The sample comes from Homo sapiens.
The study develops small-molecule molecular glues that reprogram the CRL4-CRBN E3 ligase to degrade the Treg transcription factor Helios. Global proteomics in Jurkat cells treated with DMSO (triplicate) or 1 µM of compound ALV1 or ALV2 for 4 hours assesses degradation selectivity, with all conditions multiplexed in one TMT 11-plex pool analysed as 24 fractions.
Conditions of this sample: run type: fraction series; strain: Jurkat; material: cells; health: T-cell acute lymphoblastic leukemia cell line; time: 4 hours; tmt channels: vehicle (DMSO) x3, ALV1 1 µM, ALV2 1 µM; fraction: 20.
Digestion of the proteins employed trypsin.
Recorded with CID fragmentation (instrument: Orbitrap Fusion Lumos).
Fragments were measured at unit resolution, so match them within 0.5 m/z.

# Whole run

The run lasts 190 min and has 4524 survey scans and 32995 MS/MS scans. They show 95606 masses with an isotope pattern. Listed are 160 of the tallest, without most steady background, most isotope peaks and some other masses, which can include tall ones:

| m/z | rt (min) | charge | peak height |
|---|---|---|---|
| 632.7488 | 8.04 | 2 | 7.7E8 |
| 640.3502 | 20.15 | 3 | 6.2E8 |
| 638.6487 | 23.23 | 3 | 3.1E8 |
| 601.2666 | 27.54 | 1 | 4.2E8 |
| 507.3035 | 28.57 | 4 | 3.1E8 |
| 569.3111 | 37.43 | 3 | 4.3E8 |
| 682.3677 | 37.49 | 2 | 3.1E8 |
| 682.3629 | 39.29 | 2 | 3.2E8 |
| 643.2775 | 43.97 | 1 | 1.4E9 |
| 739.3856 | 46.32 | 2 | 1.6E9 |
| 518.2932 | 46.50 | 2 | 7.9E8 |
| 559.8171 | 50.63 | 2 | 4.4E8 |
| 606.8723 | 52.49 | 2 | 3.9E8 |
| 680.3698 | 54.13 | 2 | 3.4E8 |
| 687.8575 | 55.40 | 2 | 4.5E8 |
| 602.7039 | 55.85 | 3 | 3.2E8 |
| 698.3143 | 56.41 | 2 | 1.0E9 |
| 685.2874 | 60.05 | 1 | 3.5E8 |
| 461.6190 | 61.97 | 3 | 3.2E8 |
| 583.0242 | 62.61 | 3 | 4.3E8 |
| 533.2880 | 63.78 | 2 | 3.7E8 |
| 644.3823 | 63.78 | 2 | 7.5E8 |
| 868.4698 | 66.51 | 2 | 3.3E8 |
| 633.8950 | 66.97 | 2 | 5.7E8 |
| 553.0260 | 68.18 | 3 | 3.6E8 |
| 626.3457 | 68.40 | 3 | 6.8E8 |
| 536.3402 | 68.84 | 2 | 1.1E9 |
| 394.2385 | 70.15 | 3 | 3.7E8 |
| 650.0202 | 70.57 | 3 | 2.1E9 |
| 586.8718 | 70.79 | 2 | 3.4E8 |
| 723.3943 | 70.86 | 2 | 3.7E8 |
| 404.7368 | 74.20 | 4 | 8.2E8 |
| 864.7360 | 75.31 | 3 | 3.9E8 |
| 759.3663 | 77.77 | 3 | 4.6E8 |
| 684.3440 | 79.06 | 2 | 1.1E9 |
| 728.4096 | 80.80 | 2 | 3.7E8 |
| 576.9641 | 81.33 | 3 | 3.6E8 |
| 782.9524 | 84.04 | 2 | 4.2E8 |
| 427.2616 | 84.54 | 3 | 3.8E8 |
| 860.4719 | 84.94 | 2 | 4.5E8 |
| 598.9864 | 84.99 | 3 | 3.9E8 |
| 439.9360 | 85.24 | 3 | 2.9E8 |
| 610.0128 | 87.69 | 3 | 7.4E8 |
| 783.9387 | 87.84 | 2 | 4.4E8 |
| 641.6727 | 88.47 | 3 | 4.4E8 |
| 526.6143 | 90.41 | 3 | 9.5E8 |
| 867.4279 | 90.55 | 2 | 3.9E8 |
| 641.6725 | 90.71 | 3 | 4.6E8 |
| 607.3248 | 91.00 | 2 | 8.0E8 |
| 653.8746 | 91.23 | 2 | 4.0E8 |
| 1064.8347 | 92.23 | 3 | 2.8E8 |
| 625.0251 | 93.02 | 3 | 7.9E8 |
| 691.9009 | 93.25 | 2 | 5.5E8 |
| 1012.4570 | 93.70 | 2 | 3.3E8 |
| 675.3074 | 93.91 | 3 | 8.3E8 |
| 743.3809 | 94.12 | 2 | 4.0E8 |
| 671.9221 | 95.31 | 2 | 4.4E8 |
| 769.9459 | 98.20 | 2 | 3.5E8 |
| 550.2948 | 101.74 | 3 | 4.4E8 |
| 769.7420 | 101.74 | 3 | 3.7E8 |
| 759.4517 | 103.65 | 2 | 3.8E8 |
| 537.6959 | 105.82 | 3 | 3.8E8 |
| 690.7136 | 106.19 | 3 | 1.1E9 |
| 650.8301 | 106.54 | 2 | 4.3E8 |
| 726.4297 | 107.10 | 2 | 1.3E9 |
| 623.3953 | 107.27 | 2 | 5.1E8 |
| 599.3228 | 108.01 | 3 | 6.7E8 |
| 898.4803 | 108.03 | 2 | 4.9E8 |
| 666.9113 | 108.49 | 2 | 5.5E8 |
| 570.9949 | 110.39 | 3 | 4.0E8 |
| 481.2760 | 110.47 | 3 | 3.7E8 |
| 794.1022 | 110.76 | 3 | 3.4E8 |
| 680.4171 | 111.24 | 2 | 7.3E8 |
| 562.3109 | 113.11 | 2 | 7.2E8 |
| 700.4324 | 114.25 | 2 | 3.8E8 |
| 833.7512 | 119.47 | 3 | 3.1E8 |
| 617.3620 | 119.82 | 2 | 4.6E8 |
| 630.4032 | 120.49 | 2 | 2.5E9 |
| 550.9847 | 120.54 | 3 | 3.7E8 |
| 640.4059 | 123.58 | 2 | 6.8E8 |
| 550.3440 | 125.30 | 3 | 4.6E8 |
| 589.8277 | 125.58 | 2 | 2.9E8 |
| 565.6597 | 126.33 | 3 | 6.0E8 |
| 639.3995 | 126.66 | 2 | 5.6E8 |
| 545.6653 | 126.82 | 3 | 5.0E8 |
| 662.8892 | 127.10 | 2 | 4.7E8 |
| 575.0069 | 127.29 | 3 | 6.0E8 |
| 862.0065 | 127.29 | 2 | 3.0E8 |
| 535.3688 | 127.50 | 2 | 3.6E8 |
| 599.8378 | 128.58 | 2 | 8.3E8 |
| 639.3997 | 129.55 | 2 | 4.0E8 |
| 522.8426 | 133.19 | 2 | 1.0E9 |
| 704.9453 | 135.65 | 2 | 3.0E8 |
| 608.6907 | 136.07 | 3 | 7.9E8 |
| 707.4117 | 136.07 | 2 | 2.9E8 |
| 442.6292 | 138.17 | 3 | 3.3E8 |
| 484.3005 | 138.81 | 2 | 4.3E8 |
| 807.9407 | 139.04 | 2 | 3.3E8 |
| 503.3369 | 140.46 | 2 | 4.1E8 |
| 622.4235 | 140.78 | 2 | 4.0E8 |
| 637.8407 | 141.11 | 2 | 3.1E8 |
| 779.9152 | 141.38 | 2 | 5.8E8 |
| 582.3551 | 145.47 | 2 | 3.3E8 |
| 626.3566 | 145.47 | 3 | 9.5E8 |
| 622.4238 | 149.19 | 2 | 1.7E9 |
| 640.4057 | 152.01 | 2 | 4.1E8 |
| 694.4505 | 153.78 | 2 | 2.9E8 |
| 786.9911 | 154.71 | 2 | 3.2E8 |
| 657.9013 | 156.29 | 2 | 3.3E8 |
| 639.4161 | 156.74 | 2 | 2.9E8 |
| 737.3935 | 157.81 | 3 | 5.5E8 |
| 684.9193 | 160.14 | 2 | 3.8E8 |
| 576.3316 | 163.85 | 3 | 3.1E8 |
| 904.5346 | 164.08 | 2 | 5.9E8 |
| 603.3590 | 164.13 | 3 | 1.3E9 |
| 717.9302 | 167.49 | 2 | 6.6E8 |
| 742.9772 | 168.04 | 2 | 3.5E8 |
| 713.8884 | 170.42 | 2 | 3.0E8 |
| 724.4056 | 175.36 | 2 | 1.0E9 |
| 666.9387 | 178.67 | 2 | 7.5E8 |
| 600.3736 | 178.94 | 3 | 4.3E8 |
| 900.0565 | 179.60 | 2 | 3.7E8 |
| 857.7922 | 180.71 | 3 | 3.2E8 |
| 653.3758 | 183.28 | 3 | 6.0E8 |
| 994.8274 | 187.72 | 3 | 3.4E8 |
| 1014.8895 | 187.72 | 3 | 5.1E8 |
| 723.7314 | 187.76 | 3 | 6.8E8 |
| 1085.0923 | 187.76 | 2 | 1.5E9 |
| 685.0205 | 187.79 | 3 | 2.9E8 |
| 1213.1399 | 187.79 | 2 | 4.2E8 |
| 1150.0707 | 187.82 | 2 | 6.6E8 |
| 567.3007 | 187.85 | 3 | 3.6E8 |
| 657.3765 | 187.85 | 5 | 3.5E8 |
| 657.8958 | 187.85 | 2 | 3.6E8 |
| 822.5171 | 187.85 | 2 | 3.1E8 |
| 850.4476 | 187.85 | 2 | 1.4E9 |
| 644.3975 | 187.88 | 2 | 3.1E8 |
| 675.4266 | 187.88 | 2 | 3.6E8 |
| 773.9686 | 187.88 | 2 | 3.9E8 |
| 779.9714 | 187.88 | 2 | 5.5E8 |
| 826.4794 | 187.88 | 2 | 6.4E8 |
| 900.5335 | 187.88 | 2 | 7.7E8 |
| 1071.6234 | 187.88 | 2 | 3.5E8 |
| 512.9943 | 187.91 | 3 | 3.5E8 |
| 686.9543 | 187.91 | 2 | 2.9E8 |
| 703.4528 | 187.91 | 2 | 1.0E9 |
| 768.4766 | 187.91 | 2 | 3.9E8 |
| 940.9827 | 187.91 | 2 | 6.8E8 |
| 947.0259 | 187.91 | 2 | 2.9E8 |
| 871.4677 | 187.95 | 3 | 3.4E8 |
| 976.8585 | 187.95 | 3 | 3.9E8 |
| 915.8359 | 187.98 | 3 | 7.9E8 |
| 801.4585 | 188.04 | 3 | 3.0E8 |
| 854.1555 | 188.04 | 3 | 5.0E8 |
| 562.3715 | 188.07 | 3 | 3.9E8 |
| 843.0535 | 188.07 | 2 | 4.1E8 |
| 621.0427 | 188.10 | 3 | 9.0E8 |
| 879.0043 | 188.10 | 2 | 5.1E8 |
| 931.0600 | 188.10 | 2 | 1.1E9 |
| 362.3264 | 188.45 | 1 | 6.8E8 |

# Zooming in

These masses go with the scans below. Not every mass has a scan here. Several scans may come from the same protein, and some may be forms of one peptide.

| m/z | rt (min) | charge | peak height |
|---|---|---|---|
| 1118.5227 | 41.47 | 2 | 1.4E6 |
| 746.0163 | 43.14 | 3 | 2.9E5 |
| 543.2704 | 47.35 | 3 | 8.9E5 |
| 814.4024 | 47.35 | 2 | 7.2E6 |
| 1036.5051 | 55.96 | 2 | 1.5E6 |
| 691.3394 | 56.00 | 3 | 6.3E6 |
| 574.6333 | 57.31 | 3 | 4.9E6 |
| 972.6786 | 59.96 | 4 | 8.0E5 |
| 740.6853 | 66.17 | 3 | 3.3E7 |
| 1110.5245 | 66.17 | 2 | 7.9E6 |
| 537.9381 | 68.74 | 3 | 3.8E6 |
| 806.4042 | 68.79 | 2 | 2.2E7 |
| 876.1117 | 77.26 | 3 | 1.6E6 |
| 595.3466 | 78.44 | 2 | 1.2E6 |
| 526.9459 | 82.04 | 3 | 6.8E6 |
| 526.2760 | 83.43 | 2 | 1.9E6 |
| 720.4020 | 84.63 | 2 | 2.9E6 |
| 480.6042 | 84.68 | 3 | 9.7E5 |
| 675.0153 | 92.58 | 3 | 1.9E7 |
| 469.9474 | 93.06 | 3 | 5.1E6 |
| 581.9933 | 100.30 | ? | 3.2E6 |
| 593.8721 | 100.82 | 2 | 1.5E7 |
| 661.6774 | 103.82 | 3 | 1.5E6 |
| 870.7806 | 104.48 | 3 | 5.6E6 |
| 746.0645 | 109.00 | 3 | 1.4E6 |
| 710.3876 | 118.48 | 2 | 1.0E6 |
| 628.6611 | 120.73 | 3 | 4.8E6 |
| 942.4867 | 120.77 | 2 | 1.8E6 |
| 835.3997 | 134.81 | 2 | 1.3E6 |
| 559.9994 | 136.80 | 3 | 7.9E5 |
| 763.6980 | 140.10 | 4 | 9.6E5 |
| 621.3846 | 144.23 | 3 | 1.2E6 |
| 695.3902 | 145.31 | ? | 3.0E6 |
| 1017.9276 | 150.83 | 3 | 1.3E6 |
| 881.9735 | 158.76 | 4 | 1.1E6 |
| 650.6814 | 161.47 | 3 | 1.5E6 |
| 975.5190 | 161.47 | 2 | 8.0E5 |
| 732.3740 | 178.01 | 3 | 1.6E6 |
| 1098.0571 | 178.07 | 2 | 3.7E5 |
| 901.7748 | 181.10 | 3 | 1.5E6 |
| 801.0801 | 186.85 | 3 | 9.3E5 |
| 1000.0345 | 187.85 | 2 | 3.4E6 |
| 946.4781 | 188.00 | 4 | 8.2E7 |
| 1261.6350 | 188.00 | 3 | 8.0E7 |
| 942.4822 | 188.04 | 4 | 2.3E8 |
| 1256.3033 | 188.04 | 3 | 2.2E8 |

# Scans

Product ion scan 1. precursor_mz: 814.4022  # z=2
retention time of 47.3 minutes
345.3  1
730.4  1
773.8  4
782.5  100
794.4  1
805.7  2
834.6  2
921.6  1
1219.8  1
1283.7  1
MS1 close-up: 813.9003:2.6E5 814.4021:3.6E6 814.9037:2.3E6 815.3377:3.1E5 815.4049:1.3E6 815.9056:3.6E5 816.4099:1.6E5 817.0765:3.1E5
Interpreted peaks: y7 834.6; y8 921.6; y11 1283.7; b1 345.3; b5 794.4
Putative peptide: (tmt)-DM(ox)SQSPTSNFIR (probable)

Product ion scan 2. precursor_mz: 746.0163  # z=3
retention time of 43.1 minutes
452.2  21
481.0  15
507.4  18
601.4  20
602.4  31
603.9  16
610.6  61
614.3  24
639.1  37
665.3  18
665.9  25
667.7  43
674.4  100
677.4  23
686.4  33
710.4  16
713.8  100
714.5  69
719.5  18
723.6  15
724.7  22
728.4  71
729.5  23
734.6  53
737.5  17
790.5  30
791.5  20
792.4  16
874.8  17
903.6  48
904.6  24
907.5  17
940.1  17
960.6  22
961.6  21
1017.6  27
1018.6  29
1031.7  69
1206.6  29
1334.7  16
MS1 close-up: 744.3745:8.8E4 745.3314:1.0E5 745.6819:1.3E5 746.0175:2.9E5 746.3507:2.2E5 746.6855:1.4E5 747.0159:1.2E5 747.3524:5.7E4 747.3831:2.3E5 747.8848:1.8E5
Interpreted peaks: y7 792.4; y8 907.5; y11++ 610.6; y12++ 639.1; y13++ 667.7; y18++ 940.1; b5 677.4; b6 790.5; b7 903.6; b8 960.6; b8++ 481.0; b9 1017.6; b12++ 665.3; b16++ 874.8; b19++ 1031.7; y11-H2O++ 601.4; b7 isotope 904.6
Putative peptide: (tmt)-GADGM(ox)ILGGPQSDSDTDAQR (probable)

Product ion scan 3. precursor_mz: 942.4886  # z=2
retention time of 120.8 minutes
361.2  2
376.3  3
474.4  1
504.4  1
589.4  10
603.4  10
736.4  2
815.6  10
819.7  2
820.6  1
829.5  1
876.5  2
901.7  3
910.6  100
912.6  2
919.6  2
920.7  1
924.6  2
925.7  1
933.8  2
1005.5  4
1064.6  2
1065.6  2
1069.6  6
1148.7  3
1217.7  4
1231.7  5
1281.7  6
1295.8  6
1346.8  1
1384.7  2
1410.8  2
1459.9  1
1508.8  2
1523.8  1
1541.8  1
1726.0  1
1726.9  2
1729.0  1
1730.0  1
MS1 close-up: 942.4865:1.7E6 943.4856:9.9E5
Interpreted peaks: y1 376.3; y2 504.4; y3 603.4; y5 815.6; y8 1148.7; y9 1295.8; b2 474.4; b3 589.4; b4 736.4; b7 1069.6; b9 1281.7; b11 1508.8
Putative peptide: (tmt)-MIDM(ox)GFEPDVQK(tmt) (confident)

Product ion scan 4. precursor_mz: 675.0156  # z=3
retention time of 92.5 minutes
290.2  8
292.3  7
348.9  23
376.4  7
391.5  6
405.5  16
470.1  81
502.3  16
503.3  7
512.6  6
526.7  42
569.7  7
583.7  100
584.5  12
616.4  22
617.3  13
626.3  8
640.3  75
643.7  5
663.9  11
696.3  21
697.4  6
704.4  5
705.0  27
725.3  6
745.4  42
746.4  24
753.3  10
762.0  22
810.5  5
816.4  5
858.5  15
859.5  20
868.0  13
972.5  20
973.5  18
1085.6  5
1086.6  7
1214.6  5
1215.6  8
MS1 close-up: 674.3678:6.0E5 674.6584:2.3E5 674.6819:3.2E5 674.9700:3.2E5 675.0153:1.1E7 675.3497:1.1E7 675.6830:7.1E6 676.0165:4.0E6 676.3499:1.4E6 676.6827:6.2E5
Interpreted peaks: y2 290.2; y4 502.3; y5 616.4; y6 745.4; y7 858.5; y8 972.5; y9 1085.6; y10 1214.6; b3++ 292.3; b4 696.3; b4++ 348.9; b5++ 405.5; b6++ 470.1; b8++ 583.7; b9++ 640.3; b10++ 704.4; b7++ or y13+++ 526.7; y4 isotope 503.3; b4 isotope 697.4; y6 isotope 746.4
Putative peptide: (tmt)-ESHLIELNIENPDDR (confident)

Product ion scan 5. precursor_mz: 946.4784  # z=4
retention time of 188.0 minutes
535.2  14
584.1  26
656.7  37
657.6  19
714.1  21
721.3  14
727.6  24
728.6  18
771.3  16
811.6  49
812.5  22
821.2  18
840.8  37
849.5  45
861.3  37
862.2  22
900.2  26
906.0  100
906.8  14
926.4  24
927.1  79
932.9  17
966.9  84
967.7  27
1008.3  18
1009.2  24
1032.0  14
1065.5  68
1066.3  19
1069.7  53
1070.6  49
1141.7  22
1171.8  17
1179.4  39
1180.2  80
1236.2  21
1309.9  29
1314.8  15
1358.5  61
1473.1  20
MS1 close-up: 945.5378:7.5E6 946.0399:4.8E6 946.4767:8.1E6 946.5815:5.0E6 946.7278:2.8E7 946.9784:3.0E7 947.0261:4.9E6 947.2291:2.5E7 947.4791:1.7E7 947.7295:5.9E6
Interpreted peaks: y11++ 811.6; y12++ 861.3; y14++ 1008.3; y17++ 1179.4; b5 727.6; b6 840.8; b8 1069.7; b9++ 584.1; b11++ 714.1; b15++ 966.9; b4 or y9++ 656.7
Putative peptide: (tmt)-VDIVAINDPFIDLNYMVYM(ox)FQYDSTHGK(tmt) (probable)

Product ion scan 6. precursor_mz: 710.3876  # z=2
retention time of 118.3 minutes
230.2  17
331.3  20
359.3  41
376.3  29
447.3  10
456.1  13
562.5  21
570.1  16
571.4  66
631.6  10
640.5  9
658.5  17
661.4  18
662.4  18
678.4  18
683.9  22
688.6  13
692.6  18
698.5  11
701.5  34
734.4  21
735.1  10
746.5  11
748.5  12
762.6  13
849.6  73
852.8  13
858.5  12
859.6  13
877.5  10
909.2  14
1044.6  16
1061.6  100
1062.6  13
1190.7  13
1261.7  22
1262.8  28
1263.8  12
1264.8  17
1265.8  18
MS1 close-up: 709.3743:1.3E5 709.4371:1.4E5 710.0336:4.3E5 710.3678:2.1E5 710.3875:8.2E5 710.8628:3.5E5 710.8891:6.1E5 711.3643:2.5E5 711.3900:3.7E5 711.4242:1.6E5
Interpreted peaks: y1 376.3; y2 562.5; y3 748.5; y4 849.6; y6 1061.6; b1 359.3; b3 571.4; b5 858.5; a1 331.3; b6 or y6-NH3 1044.6; precursor-H2O++ 701.5; y6 isotope 1062.6
Putative peptide: (tmt)-EPDTWWK(tmt) (confident)

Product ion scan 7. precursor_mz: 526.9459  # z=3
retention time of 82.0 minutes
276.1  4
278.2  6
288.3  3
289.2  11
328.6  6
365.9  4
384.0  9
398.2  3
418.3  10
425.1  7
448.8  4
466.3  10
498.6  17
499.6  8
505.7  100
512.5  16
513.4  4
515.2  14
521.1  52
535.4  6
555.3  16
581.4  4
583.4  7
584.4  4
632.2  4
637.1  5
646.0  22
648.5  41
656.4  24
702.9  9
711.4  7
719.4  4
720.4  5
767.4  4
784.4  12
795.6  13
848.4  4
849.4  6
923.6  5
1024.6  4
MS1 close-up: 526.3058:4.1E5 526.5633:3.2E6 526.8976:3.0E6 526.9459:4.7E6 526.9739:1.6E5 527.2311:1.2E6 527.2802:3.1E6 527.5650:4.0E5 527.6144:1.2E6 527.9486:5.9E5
Interpreted peaks: y2 289.2; y3 418.3; y4 555.3; y4++ 278.2; y5 656.4; y5++ 328.6; y6 784.4; y7++ 466.3; b3 535.4; b4 648.5; b5 795.6; b6 923.6; b7 1024.6; b8++ 581.4; b9++ 646.0; b10++ 702.9; y6-NH3 767.4; y6-H2O++ 384.0; precursor-H2O+++ 521.1
Putative peptide: (tmt)-GFTLFQTHENR (confident)

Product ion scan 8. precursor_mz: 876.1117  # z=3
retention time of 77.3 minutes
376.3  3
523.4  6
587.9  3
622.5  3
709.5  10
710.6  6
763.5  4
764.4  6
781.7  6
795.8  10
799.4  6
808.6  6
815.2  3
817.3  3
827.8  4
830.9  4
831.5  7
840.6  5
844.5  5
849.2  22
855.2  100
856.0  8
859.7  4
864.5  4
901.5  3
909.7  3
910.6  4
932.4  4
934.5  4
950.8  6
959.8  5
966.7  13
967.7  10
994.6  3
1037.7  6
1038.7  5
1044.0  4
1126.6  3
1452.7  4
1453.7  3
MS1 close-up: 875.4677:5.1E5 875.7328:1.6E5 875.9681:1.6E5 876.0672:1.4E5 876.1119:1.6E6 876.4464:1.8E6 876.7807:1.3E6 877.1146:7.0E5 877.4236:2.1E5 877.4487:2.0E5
Interpreted peaks: y1 376.3; y2 523.4; y3 622.5; y4 709.5; y5 808.6; y6 909.7; y7 966.7; y8 1037.7; y9++ 587.9; b6 764.4; b8 934.5; b13 1452.7; b14++ 795.8; b15++ 830.9; y4 isotope 710.6; y7 isotope 967.7; y8 isotope 1038.7; b13 isotope 1453.7
Putative peptide: (tmt)-GSSSSEGLGAQM(ox)DHAGTVSVFK(tmt) (confident)

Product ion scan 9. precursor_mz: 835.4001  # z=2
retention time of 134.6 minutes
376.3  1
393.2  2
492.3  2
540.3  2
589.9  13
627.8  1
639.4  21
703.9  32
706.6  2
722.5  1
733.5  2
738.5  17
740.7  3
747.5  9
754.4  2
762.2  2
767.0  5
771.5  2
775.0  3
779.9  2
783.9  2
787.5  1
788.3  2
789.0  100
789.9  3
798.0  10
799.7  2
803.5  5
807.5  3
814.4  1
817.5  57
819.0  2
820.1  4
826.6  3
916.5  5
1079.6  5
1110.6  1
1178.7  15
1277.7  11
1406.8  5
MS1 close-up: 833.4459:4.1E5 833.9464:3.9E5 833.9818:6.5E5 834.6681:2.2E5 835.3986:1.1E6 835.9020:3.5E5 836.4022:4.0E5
Interpreted peaks: y4 393.2; y5 492.3; y7 754.4; b7 916.5; b8 1079.6; b9 1178.7; b10 1277.7; b11 1406.8; precursor-H2O++ 826.6
Putative peptide: (tmt)-WGDAGAEYVVESTG (probable)

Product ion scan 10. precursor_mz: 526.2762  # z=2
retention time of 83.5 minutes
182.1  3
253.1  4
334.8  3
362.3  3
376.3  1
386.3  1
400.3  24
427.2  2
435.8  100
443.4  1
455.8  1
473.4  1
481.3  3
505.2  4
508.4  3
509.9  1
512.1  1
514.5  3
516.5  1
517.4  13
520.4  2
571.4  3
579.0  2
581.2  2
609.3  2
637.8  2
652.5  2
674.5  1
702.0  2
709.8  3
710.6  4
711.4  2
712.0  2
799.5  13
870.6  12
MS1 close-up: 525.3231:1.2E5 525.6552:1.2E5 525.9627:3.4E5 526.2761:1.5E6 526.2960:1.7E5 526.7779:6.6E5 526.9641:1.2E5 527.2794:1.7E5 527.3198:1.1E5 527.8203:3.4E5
Interpreted peaks: y1 182.1; y2 253.1; y4 481.3; b2 443.4; b3 514.5; b4 571.4; b6 799.5; b7 870.6; precursor-H2O++ 517.4
Putative peptide: (tmt)-VNAGPMAY (confident)

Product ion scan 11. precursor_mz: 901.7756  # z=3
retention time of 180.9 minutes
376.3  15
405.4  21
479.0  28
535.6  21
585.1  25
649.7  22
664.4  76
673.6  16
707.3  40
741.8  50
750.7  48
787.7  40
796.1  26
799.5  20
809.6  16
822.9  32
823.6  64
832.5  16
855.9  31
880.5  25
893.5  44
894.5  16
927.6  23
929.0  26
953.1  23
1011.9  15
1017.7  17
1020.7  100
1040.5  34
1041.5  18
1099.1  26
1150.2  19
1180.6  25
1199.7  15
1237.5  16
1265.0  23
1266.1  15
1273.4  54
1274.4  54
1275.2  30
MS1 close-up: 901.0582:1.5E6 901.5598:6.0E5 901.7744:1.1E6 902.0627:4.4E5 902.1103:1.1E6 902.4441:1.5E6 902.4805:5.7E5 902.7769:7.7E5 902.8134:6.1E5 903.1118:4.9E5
Interpreted peaks: y7 893.5; y8 1040.5; y19++ 1180.6; y19+++ 787.7; b5 809.6; b5++ 405.4; b6++ 479.0; b7++ 535.6; b8++ 585.1; b9++ 649.7; b10++ 707.3; b11++ 750.7; b19++ 1265.0; y7 isotope 894.5; y8 isotope 1041.5
Putative peptide: (tmt)-IISEHFLVEDSYFPENMC(cam)SR at M+1 (probable)

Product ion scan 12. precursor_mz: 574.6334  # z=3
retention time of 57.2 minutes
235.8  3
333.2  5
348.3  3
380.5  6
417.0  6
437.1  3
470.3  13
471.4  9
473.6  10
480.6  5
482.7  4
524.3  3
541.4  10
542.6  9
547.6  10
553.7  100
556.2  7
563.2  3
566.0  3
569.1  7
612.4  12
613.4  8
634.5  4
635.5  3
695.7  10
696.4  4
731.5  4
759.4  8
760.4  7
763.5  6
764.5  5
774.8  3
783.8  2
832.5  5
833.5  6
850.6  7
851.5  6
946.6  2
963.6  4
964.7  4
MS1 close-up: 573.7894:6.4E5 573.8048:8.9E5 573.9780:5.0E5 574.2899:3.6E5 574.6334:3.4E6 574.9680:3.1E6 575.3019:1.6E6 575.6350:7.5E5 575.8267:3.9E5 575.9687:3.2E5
Interpreted peaks: y3 333.2; y4 470.3; y4++ 235.8; y5 541.4; y6 612.4; y7 759.4; y7++ 380.5; b3 634.5; b4 763.5; b5 850.6; b6 963.6; b10++ 695.7; y5-NH3 524.3; b5-H2O 832.5; b5-NH3 833.5; b6-NH3 946.6; b6-H2O++ 473.6
Putative peptide: (tmt)-QLYESLM(ox)AAHASR (confident)

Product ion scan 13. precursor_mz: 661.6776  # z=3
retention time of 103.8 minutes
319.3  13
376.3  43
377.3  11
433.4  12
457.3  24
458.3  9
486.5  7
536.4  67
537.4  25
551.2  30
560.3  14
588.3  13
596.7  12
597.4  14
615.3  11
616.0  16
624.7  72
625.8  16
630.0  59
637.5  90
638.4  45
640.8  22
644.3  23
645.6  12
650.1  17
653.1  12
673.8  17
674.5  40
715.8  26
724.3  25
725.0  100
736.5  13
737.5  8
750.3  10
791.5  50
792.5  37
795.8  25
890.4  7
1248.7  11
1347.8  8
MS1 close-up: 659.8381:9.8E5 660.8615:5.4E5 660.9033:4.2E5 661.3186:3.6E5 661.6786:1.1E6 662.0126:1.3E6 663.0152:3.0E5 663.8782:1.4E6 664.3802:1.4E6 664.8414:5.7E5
Interpreted peaks: y1 376.3; y2 536.4; y3 637.5; y3++ 319.3; y4 736.5; y5++ 433.4; y8++ 596.7; b4 644.3; b5 791.5; b8++ 560.3; b9++ 624.7; b10++ 673.8; b11++ 724.3; b7-H2O++ 486.5; b8-H2O++ 551.2; b9-H2O++ 615.3; y1 isotope 377.3; y2 isotope 537.4; y3 isotope 638.4; y4 isotope 737.5
Putative peptide: (tmt)-VEGEFPTEEVTC(cam)K(tmt) (confident)

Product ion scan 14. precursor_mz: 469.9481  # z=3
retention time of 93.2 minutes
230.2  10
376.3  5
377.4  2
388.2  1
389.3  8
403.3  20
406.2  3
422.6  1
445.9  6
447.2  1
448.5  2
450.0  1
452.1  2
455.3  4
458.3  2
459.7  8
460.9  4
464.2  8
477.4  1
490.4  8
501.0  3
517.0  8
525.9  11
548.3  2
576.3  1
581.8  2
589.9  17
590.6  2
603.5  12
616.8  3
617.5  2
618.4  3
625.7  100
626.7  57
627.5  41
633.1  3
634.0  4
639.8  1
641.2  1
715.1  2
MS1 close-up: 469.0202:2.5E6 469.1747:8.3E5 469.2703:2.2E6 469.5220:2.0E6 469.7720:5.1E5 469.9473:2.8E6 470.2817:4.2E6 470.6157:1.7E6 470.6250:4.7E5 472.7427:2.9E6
Interpreted peaks: y1 376.3; y2 490.4; y3 603.5; b5++ 403.3; b7++ 517.0
Putative peptide: (tmt)-SM(ox)LLDLNK(tmt) (probable)

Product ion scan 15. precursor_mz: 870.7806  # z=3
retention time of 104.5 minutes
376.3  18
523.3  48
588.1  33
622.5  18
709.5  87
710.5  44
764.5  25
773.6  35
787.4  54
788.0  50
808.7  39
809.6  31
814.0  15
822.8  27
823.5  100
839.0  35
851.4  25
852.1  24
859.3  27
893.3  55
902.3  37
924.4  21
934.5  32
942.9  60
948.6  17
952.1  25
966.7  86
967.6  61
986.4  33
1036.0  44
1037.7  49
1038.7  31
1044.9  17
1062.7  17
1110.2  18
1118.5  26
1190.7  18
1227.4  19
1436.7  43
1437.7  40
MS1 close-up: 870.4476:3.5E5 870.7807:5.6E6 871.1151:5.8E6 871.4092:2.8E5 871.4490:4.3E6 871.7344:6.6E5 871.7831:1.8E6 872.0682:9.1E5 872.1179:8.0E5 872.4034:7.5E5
Compared with scan 8, this peptide measures about 15.99 Da lighter. Shared peaks include that scan's y1, y2, y3, y4, y5, y7, y8 and y9++. Moved by the same mass, divided by the ion's charge: that scan's b13 to 1436.7, b14++ to 787.4, b15++ to 822.8.
Interpreted peaks: y1 376.3; y2 523.3; y3 622.5; y4 709.5; y5 808.7; y7 966.7; y8 1037.7; y9++ 588.1; y14++ 839.0; y16++ 924.4; b6 764.5; b8 934.5; b10 1062.7; b11 1190.7; b13 1436.7; b14++ 787.4; b15++ 822.8; b16++ 851.4; b17++ 902.3; b20++ 1044.9; b21++ 1118.5; y7-H2O 948.6; y20-H2O++ 1110.2; b15-H2O++ 814.0; y4 isotope 710.5; y7 isotope 967.6; y8 isotope 1038.7; b13 isotope 1437.7
Putative peptide: (tmt)-GSSSSEGLGAQMDHAGTVSVFK(tmt) (confident)

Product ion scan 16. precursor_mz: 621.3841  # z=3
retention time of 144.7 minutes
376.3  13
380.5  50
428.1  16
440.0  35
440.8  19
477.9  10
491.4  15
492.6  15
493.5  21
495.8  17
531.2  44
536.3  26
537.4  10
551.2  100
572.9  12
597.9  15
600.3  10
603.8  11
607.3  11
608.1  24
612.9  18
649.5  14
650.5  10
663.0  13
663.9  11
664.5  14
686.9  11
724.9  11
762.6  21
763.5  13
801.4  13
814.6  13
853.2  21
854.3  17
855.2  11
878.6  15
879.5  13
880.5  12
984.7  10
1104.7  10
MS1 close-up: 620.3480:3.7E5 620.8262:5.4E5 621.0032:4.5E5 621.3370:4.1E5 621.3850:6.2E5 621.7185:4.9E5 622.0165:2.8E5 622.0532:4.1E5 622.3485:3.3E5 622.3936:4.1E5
Interpreted peaks: y1 376.3; y2 536.3; y3 649.5; y4 762.6; y6++ 495.8; b3++ 380.5; b5++ 493.5; b6++ 551.2; b7++ 607.3; y2 isotope 537.4
Putative peptide: (tmt)-K(tmt)GDIIDIIC(cam)K(tmt) (confident)

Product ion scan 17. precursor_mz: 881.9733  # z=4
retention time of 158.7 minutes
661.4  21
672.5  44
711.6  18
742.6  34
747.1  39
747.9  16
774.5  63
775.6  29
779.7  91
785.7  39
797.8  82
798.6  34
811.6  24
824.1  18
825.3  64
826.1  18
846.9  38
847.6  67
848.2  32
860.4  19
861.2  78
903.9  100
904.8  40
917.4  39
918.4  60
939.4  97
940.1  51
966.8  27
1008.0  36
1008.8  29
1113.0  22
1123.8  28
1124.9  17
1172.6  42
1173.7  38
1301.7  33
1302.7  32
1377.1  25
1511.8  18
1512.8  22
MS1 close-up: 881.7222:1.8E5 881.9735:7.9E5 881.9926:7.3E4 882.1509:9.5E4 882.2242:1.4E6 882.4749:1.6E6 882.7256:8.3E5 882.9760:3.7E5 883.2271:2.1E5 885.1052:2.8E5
Interpreted peaks: y8++ 711.6; y9++ 747.1; y10++ 797.8; y12++ 903.9; y13++ 939.4; y14++ 1008.0; y14+++ 672.5; y16++ 1113.0; b4 661.4; b5 774.5; b9 1172.6; b10 1301.7; b12 1511.8; b13++ 825.3; b14++ 860.4; b15++ 917.4; b16++ 966.8; b5 isotope 775.6; b9 isotope 1173.7; b10 isotope 1302.7
Putative peptide: (tmt)-DGQMLPGEDEPLHALVTANTMENVK(tmt)K(tmt) (probable)

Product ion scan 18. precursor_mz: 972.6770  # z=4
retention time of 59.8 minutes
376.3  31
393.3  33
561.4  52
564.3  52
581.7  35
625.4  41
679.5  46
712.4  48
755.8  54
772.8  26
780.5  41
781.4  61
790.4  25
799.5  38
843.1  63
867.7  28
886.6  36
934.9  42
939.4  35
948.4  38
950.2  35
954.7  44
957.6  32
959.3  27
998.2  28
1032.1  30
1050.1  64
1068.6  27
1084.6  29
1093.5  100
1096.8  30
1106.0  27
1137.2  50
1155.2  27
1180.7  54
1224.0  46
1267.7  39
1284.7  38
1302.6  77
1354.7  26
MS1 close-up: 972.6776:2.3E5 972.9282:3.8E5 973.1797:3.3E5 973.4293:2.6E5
Interpreted peaks: y1 376.3; y3 564.3; y4 679.5; y5 780.5; y6 867.7; y8 1068.6; y10 1284.7; y12++ 781.4; y17++ 1050.1; y19++ 1137.2; y21++ 1224.0; b1 393.3; b3 561.4; b24++ 1302.6; y18-H2O++ 1084.6; b17-H2O++ 886.6; b22-H2O++ 1155.2; y18++ or b9 1093.5; y20++ or b10 1180.7; b11 or y22++ 1267.7; b12 or y24++ 1354.7; precursor-H3PO4++++ 948.4
Putative peptide: (tmt)-YPAPSSSSSSSSSSSSSS(ph)PSSVNYSESNSTDSTK(tmt) (unlikely); else (tmt)-YPAPSSSSSSSSS(ph)SSSSSPSSVNYSESNSTDSTK(tmt) (unlikely); else (tmt)-YPAPSSSSSSSSSS(ph)SSSSPSSVNYSESNSTDSTK(tmt) (unlikely); else (tmt)-YPAPS(ph)SSSSSSSSSSSSSPSSVNYSESNSTDSTK(tmt) (unlikely)
Localization is not certain.

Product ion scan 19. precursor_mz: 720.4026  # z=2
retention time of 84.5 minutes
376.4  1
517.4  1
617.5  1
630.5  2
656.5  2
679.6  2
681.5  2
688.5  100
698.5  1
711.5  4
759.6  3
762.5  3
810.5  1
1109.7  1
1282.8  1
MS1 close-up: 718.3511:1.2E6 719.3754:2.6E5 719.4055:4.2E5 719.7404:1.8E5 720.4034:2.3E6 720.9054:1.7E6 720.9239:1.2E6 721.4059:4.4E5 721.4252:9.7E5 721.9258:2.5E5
Interpreted peaks: y1 376.4; b2 517.4; b3 630.5; b4 759.6; precursor-H2O++ 711.5
Putative peptide: (tmt)-TWLESM(ox)AK(tmt) (probable)

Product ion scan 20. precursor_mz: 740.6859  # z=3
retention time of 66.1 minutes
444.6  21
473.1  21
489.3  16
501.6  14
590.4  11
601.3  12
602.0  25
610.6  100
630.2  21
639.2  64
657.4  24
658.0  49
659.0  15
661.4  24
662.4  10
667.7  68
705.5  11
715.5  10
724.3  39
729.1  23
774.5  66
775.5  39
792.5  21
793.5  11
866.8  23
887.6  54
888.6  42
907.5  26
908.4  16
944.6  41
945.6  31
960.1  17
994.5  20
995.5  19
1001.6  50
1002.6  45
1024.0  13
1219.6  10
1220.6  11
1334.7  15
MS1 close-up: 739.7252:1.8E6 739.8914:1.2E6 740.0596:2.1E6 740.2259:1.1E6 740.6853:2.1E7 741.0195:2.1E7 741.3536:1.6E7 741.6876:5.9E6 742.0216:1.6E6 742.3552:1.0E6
Compared with scan 2, this peptide measures about 15.99 Da lighter. Recurring here: that scan's y7, y8, y11++, y12++ and y13++. Shifted by that mass, divided by the ion's charge: scan 2's b5 to 661.4, b6 to 774.5, b7 to 887.6, b8 to 944.6, b8++ to 473.1.
Interpreted peaks: y4 489.3; y5 590.4; y6 705.5; y7 792.5; y8 907.5; y9 994.5; y11 1219.6; y11++ 610.6; y12++ 639.2; y13++ 667.7; y14++ 724.3; b5 661.4; b6 774.5; b7 887.6; b7++ 444.6; b8 944.6; b8++ 473.1; b9 1001.6; b9++ 501.6; b12++ 657.4; b16++ 866.8; y11-H2O++ 601.3; b5 isotope 662.4; b6 isotope 775.5; y7 isotope 793.5; y8 isotope 908.4; b8 isotope 945.6
Putative peptide: (tmt)-GADGMILGGPQSDSDTDAQR (confident)

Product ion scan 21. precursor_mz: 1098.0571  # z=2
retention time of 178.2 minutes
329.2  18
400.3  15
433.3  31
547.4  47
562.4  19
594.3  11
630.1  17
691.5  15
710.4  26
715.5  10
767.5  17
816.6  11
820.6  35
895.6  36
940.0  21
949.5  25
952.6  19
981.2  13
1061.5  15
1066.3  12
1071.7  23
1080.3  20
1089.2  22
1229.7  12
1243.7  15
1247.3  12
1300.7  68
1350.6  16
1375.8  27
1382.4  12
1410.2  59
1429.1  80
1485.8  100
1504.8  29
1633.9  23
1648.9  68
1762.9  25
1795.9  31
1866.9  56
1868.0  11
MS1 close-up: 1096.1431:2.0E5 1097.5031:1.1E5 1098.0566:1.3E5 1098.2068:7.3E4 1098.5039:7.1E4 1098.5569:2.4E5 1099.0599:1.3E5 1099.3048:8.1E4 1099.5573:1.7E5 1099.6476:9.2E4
Interpreted peaks: y2 433.3; y3 562.4; y4 691.5; y5 820.6; y6 949.5; y8 1243.7; y9 1300.7; y11 1485.8; y12 1648.9; y13 1795.9; y14 1866.9; b1 329.2; b2 400.3; b3 547.4; b4 710.4; b5 767.5; b6 895.6; b7 952.6; b10 1375.8; b11 1504.8; b12 1633.9; b13 1762.9; b9-NH3 1229.7; a8 1071.7; precursor-H2O++ 1089.2; y14 isotope 1868.0
Putative peptide: (tmt)-VAFYGQGFFEEEEGK(tmt) (confident)

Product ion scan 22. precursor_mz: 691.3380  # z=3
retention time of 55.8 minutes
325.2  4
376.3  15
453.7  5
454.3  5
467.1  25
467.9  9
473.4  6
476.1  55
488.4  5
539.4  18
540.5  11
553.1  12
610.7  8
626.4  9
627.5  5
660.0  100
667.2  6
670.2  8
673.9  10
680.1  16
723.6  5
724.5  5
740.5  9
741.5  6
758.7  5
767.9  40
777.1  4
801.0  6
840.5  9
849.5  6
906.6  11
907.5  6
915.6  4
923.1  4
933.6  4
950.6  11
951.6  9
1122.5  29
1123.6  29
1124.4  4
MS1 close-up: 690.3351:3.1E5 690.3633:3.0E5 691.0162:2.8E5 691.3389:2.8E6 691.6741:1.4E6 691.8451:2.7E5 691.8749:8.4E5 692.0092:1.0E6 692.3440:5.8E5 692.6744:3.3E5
Interpreted peaks: y1 376.3; y2 539.4; y3 626.4; y4 740.5; y6 950.6; y6++ 476.1; b8 1122.5; y4-NH3 723.6; y6-NH3 933.6; b7-H2O++ 488.4; y4 isotope 741.5
Putative peptide: (tmt)-SQC(cam)DDASEPLNSYK(tmt) (confident)

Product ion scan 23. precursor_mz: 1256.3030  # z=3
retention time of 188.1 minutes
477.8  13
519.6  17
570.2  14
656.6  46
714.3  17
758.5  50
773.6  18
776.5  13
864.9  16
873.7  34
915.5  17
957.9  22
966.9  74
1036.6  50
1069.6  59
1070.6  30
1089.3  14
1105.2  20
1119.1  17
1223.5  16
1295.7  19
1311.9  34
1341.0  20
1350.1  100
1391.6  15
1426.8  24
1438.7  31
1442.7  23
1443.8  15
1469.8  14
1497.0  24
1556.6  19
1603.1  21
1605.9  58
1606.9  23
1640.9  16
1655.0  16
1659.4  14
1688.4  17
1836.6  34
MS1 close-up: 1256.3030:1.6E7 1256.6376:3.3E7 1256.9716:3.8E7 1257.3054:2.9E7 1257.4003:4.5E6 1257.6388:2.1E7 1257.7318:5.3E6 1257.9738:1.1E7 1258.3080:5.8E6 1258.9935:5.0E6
Interpreted peaks: y3 570.2; y5 758.5; y6 873.7; y7 1036.6; y9 1311.9; y10 1442.7; y20++ 1350.1; y24++ 1556.6; b4 656.6; b8 1069.6; b11 1426.8; b13 1655.0; b15++ 966.9; b10-H2O 1295.7; b15-H2O++ 957.9; b22-H2O++ 1438.7; y20-H2O++ or y20-NH3++ 1341.0; y11 or y25++ 1605.9; b8 isotope 1070.6; y10 isotope 1443.8
Putative peptide: (tmt)-VDIVAINDPFIDLNYMVYMFQYDSTHGK(tmt) (probable)

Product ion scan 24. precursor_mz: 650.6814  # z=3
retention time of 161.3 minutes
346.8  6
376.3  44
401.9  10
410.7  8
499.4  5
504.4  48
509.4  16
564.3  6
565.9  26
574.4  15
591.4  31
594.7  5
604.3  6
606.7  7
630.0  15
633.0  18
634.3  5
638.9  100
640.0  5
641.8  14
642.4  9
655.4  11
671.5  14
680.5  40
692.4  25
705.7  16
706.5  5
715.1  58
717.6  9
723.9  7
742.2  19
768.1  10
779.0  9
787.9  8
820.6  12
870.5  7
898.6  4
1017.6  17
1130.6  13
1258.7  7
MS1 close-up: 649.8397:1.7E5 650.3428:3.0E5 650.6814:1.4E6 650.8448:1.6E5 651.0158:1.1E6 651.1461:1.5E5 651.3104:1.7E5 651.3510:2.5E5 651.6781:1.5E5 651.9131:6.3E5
Interpreted peaks: y1 376.3; y2 504.4; y3 591.4; y4 692.4; y4++ 346.8; y5 820.6; y5++ 410.7; b4 499.4; b6 655.4; b8 870.5; b9 1017.6; b9++ 509.4; b10 1130.6; b10++ 565.9; b11 1258.7; b11++ 630.0; b12++ 680.5; b13++ 723.9; b14++ 787.9; y3-NH3 574.4; y11-H2O++ 717.6; y12-H2O++ 768.1; b12-H2O++ 671.5; b13-H2O++ 715.1; b14-H2O++ 779.0
Putative peptide: NPWTGVSQFLQTSQK(tmt) (confident)

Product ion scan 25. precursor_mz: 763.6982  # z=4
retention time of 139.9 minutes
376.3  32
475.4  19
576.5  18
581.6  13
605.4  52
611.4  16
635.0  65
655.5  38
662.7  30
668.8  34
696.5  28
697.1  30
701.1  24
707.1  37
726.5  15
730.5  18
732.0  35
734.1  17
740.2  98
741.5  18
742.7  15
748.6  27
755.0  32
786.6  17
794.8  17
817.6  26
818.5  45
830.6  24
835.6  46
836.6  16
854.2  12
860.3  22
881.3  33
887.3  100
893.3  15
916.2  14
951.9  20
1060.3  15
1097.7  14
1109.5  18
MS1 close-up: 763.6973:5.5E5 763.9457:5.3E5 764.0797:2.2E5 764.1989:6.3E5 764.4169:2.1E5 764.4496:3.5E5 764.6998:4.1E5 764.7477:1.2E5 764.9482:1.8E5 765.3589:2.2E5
Interpreted peaks: y1 376.3; y2 475.4; y3 576.5; y5 748.6; y6 835.6; y10++ 611.4; b9++ 696.5; b11++ 794.8; b14++ 916.2; b15++ 951.9; b18++ 1109.5; y5-H2O 730.5; y6-H2O 817.6; y6 isotope 836.6
Putative peptide: (tmt)-LK(tmt)PPANIAQPVATAATDVSN(deam)GTVK(tmt) (likely)

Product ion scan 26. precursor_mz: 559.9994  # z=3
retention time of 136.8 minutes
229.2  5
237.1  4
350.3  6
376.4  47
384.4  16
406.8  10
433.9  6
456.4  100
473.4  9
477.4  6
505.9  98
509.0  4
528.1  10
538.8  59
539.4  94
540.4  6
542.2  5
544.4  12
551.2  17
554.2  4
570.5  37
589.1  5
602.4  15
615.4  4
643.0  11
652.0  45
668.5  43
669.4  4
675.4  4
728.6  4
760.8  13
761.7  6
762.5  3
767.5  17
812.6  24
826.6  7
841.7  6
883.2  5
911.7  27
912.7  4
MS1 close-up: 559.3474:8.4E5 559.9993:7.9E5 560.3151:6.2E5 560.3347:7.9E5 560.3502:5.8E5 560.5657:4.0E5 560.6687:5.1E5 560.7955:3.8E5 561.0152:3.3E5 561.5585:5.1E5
Interpreted peaks: y1 376.4; y2 539.4; y3 668.5; y4 767.5; y4++ 384.4; y5++ 433.9; y7++ 538.8; b4 602.4; b5++ 350.3; b6 812.6; b6++ 406.8; b7 911.7; b7++ 456.4; b8++ 505.9; b9++ 570.5; b10++ 652.0; b10-H2O++ 643.0; precursor-H2O+++ 554.2; y2 isotope 540.4; y3 isotope 669.4; b7 isotope 912.7
Putative peptide: (tmt)-SADVPLVVEYK(tmt) (confident)

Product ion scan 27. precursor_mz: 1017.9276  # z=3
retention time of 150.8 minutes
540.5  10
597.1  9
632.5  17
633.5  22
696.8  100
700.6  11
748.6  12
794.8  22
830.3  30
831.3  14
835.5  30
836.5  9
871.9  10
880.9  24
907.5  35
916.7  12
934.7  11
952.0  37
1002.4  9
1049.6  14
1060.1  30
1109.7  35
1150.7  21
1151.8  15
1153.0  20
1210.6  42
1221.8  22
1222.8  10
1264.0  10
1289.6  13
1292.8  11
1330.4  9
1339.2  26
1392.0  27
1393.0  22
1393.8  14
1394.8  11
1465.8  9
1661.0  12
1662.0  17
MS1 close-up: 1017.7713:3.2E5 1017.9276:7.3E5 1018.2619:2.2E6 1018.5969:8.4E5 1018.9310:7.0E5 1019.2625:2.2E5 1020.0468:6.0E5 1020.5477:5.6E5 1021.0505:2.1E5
Interpreted peaks: y4 633.5; y5 748.6; y6 835.5; y7 934.7; y8 1049.6; y9 1150.7; y10 1221.8; y11 1292.8; y15 1661.0; b2 700.6; b6++ 540.5; b7++ 597.1; b8 1264.0; b8++ 632.5; b9 1392.0; b9++ 696.8; b11++ 794.8; b12++ 830.3; b13++ 880.9; b15++ 952.0; b16++ 1002.4; b17++ 1060.1; b19++ 1153.0; b20++ 1210.6; b22++ 1289.6; b23++ 1339.2; b13-H2O++ 871.9; y6 isotope 836.5; y9 isotope 1151.8; y10 isotope 1222.8; b9 isotope 1393.0
Putative peptide: (tmt)-LK(tmt)PPANIAQPVATAATDVSN(deam)GTVK(tmt) (confident)

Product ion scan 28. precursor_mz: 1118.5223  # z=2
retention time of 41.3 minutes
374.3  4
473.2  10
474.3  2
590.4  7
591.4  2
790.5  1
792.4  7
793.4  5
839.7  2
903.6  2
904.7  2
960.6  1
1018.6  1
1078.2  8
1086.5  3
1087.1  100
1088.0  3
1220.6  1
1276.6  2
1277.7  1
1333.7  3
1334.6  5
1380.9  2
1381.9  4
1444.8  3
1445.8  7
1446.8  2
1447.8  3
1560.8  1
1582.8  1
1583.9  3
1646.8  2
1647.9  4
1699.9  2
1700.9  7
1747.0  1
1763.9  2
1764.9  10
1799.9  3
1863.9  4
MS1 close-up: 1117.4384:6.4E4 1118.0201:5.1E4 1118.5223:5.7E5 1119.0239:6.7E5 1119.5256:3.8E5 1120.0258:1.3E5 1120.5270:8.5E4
Same neutral mass as scan 2, in a different charge state, but 2 min earlier. Recurring here: scan 2's b6, b7, b8 and y7.
Interpreted peaks: y3 374.3; y5 590.4; y7 792.4; y12 1276.6; y13 1333.7; y17 1763.9; b3 473.2; b6 790.5; b7 903.6; b8 960.6; b13 1444.8; b15 1646.8; b3 isotope 474.3; y5 isotope 591.4; y12 isotope 1277.7
Putative peptide: (tmt)-GADGM(ox)ILGGPQSDSDTDAQR (probable)

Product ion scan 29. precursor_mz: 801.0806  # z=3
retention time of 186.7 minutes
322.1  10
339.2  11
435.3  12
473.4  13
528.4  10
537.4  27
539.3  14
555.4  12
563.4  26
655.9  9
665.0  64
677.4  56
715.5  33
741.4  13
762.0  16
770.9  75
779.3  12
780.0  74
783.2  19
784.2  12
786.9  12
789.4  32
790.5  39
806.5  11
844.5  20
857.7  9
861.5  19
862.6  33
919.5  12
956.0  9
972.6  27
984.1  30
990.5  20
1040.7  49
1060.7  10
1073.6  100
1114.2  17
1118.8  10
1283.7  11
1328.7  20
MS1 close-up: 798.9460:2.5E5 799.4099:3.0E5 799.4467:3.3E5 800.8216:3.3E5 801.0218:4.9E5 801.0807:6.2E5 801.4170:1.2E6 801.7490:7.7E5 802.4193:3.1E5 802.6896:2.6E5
Interpreted peaks: y2 322.1; y3 435.3; y4 563.4; y5 677.4; y5++ 339.2; y6 790.5; y7 861.5; y8 990.5; y9 1118.8; y11 1328.7; y11++ 665.0; b6 972.6; b7 1073.6; b7++ 537.4; b9 1283.7; b11++ 770.9; b12++ 806.5; b15++ 984.1; b16++ 1040.7; b17++ 1114.2; y11-H2O++ 655.9; b11-H2O++ 762.0; b4 or y12++ 715.5
Putative peptide: (tmt)-QEEVEQTPLQEALNQLM(ox)R (confident)

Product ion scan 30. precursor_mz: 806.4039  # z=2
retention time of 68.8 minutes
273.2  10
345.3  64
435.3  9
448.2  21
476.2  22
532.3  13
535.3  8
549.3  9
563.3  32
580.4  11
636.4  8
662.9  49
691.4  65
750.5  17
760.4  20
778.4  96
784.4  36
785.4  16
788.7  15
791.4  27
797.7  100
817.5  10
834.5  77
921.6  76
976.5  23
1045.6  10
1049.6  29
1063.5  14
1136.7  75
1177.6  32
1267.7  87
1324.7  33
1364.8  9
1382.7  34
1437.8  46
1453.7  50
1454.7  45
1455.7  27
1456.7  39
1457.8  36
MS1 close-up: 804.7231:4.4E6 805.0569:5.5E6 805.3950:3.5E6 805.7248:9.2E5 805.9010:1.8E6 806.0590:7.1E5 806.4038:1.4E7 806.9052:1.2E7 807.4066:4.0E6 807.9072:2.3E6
Compared with scan 1, the neutral mass is about 16.00 Da lighter. The peaks in common include scan 1's b1, y7 and y8. Moved by the same mass: scan 1's b5 to 778.4, y11 to 1267.7.
Interpreted peaks: y3 435.3; y4 549.3; y5 636.4; y7 834.5; y8 921.6; y9 1049.6; y10 1136.7; y11 1267.7; b1 345.3; b2 476.2; b3 563.3; b4 691.4; b5 778.4; b7 976.5; b8 1063.5; b9 1177.6; b10 1324.7; b11 1437.8; y4-NH3 532.3; y7-NH3 817.5; b5-H2O 760.4; b8-H2O 1045.6; a2 448.2; a3 535.3; a5 750.5; precursor-H2O++ 797.7
Putative peptide: (tmt)-DMSQSPTSNFIR (confident)

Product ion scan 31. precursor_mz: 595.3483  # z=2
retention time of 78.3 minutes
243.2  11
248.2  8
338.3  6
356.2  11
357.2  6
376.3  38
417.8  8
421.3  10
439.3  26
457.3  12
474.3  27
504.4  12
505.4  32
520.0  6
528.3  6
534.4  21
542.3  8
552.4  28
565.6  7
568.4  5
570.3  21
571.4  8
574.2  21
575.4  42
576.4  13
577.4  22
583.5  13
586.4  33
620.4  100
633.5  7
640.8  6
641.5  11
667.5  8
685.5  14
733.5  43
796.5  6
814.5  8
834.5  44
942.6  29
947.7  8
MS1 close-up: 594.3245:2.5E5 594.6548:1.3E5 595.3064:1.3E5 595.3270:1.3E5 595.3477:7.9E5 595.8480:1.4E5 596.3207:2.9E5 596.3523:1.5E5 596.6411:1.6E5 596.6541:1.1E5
Interpreted peaks: y1 376.3; y2 505.4; y3 620.4; y4 733.5; y5 834.5; y5++ 417.8; y6 947.7; y6++ 474.3; b2 243.2; b3 356.2; b4 457.3; b5 570.3; b6 685.5; b7 814.5; b3-H2O 338.3; b4-H2O 439.3; b5-H2O 552.4; b6-H2O 667.5; b7-H2O 796.5; precursor-H2O++ 586.4; b5 isotope 571.4
Putative peptide: ELLTLDEK(tmt) (confident)

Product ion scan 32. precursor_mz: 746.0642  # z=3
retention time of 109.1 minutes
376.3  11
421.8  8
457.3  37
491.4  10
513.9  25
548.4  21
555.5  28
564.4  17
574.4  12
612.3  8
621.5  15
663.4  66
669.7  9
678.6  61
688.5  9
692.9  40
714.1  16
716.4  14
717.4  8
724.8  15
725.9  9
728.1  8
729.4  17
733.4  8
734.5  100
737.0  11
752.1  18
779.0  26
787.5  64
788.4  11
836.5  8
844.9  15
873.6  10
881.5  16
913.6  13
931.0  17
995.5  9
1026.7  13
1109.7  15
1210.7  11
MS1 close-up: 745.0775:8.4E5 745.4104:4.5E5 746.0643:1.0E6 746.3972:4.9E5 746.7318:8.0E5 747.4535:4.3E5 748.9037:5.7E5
Interpreted peaks: y1 376.3; y2 491.4; y3 548.4; y4 663.4; y5 734.5; y6 881.5; y7 995.5; y8 1109.7; y9 1210.7; b4 729.4; b5++ 421.8; b6 913.6; b6++ 457.3; b7 1026.7; b7++ 513.9; b8++ 564.4; b9++ 621.5; b10++ 678.6; b11++ 752.1; b12++ 787.5; b13++ 844.9; b14++ 873.6; y5-H2O 716.4; y8++ or b8-H2O++ 555.5; y5-H2O isotope 717.4
Putative peptide: (tmt)-FQHSLAITNNFAN(deam)GDK(tmt) (confident)

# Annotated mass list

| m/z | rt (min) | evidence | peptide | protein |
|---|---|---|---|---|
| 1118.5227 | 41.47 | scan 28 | (tmt)-GADGM(ox)ILGGPQSDSDTDAQR | AFG2A |
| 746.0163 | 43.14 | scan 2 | (tmt)-GADGM(ox)ILGGPQSDSDTDAQR | AFG2A |
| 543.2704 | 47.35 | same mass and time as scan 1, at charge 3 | (tmt)-DM(ox)SQSPTSNFIR | DOCK10 |
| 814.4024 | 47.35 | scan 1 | (tmt)-DM(ox)SQSPTSNFIR | DOCK10 |
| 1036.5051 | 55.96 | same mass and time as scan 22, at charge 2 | (tmt)-SQC(cam)DDASEPLNSYK(tmt) | N4BP2 |
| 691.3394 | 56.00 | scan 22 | (tmt)-SQC(cam)DDASEPLNSYK(tmt) | N4BP2 |
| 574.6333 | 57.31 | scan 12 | (tmt)-QLYESLM(ox)AAHASR | MIX23 |
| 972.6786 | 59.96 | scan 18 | (tmt)-YPAPSSSSSSSSSSSSSS(ph)PSSVNYSESNSTDSTK(tmt) (only a guess) | RANBP10, if the peptide is right |
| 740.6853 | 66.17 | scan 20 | (tmt)-GADGMILGGPQSDSDTDAQR | AFG2A |
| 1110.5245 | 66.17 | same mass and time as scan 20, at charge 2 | (tmt)-GADGMILGGPQSDSDTDAQR | AFG2A |
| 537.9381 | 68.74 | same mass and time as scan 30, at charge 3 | (tmt)-DMSQSPTSNFIR | DOCK10 |
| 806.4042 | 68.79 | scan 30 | (tmt)-DMSQSPTSNFIR | DOCK10 |
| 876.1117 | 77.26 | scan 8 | (tmt)-GSSSSEGLGAQM(ox)DHAGTVSVFK(tmt) | C19orf47 |
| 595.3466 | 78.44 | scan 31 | ELLTLDEK(tmt) | RPS9 |
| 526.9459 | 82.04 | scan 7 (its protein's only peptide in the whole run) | (tmt)-GFTLFQTHENR | CLK3 (rests on one peptide) |
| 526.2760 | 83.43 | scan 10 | (tmt)-VNAGPMAY | DOCK10 |
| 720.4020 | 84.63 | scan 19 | (tmt)-TWLESM(ox)AK(tmt) | DOCK10 |
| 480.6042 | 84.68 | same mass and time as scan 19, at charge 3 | (tmt)-TWLESM(ox)AK(tmt) | DOCK10 |
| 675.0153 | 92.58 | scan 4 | (tmt)-ESHLIELNIENPDDR | SAMSN1 |
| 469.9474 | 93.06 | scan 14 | (tmt)-SM(ox)LLDLNK(tmt) | C19orf47 |
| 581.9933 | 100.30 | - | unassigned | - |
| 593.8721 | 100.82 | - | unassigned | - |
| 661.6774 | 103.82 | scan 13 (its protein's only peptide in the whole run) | (tmt)-VEGEFPTEEVTC(cam)K(tmt) | RPUSD2 (rests on one peptide) |
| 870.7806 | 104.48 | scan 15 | (tmt)-GSSSSEGLGAQMDHAGTVSVFK(tmt) | C19orf47 |
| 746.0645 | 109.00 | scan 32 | (tmt)-FQHSLAITNNFAN(deam)GDK(tmt) | DOCK10 |
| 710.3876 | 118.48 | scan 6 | (tmt)-EPDTWWK(tmt) | N4BP2 |
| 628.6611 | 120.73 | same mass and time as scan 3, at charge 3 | (tmt)-MIDM(ox)GFEPDVQK(tmt) | DDX23 |
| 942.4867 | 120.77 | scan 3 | (tmt)-MIDM(ox)GFEPDVQK(tmt) | DDX23 |
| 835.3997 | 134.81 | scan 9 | (tmt)-WGDAGAEYVVESTG | GAPDH |
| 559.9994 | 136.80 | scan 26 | (tmt)-SADVPLVVEYK(tmt) | PCNA |
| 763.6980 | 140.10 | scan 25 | (tmt)-LK(tmt)PPANIAQPVATAATDVSN(deam)GTVK(tmt) (uncertain) | SBNO1, if the peptide is right |
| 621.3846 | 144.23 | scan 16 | (tmt)-K(tmt)GDIIDIIC(cam)K(tmt) | SAMSN1 |
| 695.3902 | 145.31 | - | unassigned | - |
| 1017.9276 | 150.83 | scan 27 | (tmt)-LK(tmt)PPANIAQPVATAATDVSN(deam)GTVK(tmt) | SBNO1 |
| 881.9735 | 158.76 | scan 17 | (tmt)-DGQMLPGEDEPLHALVTANTMENVK(tmt)K(tmt) | SF1 |
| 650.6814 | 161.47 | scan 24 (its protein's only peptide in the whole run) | NPWTGVSQFLQTSQK(tmt) | PCYT2 (rests on one peptide) |
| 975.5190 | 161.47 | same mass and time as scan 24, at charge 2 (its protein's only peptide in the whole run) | NPWTGVSQFLQTSQK(tmt) | PCYT2 (rests on one peptide) |
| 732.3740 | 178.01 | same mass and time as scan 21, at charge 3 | (tmt)-VAFYGQGFFEEEEGK(tmt) | DOCK10 |
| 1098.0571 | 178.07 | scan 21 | (tmt)-VAFYGQGFFEEEEGK(tmt) | DOCK10 |
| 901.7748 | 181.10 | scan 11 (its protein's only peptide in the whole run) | (tmt)-IISEHFLVEDSYFPENMC(cam)SR at M+1 | CHM (rests on one peptide) |
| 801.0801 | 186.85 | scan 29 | (tmt)-QEEVEQTPLQEALNQLM(ox)R | BRD7 |
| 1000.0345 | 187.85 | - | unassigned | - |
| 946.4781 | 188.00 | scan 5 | (tmt)-VDIVAINDPFIDLNYMVYM(ox)FQYDSTHGK(tmt) | GAPDH |
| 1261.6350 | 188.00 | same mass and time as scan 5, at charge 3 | (tmt)-VDIVAINDPFIDLNYMVYM(ox)FQYDSTHGK(tmt) | GAPDH |
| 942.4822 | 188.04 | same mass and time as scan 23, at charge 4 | (tmt)-VDIVAINDPFIDLNYMVYMFQYDSTHGK(tmt) | GAPDH |
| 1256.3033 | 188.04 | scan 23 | (tmt)-VDIVAINDPFIDLNYMVYMFQYDSTHGK(tmt) | GAPDH |

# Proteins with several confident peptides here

- Scans 1, 10, 19, 21, 30 and 32: 5 peptides of Dedicator of cytokinesis protein 10 (DOCK10, Q96BY6). These scans cover residues 873-884, 1628-1643, 1701-1708, 1880-1894 and 2069-2076 of its 2186 residues.
- Scans 4 and 16: 2 peptides of SAM domain-containing protein SAMSN-1 (SAMSN1, Q9NSI8). These scans cover residues 188-197 and 278-292 of its 373 residues.
- Scans 5, 9 and 23: 2 peptides of Glyceraldehyde-3-phosphate dehydrogenase (GAPDH, P04406). These scans cover residues 28-55 and 87-100 of its 335 residues.
- Scans 6 and 22: 2 peptides of NEDD4-binding protein 2 (N4BP2, Q86UW6). These scans cover residues 541-547 and 854-867 of its 1770 residues.
- Scans 8, 14 and 15: 2 peptides of Uncharacterized protein C19orf47 (C19orf47, Q8N9M1). These scans cover residues 77-84 and 394-415 of its 422 residues.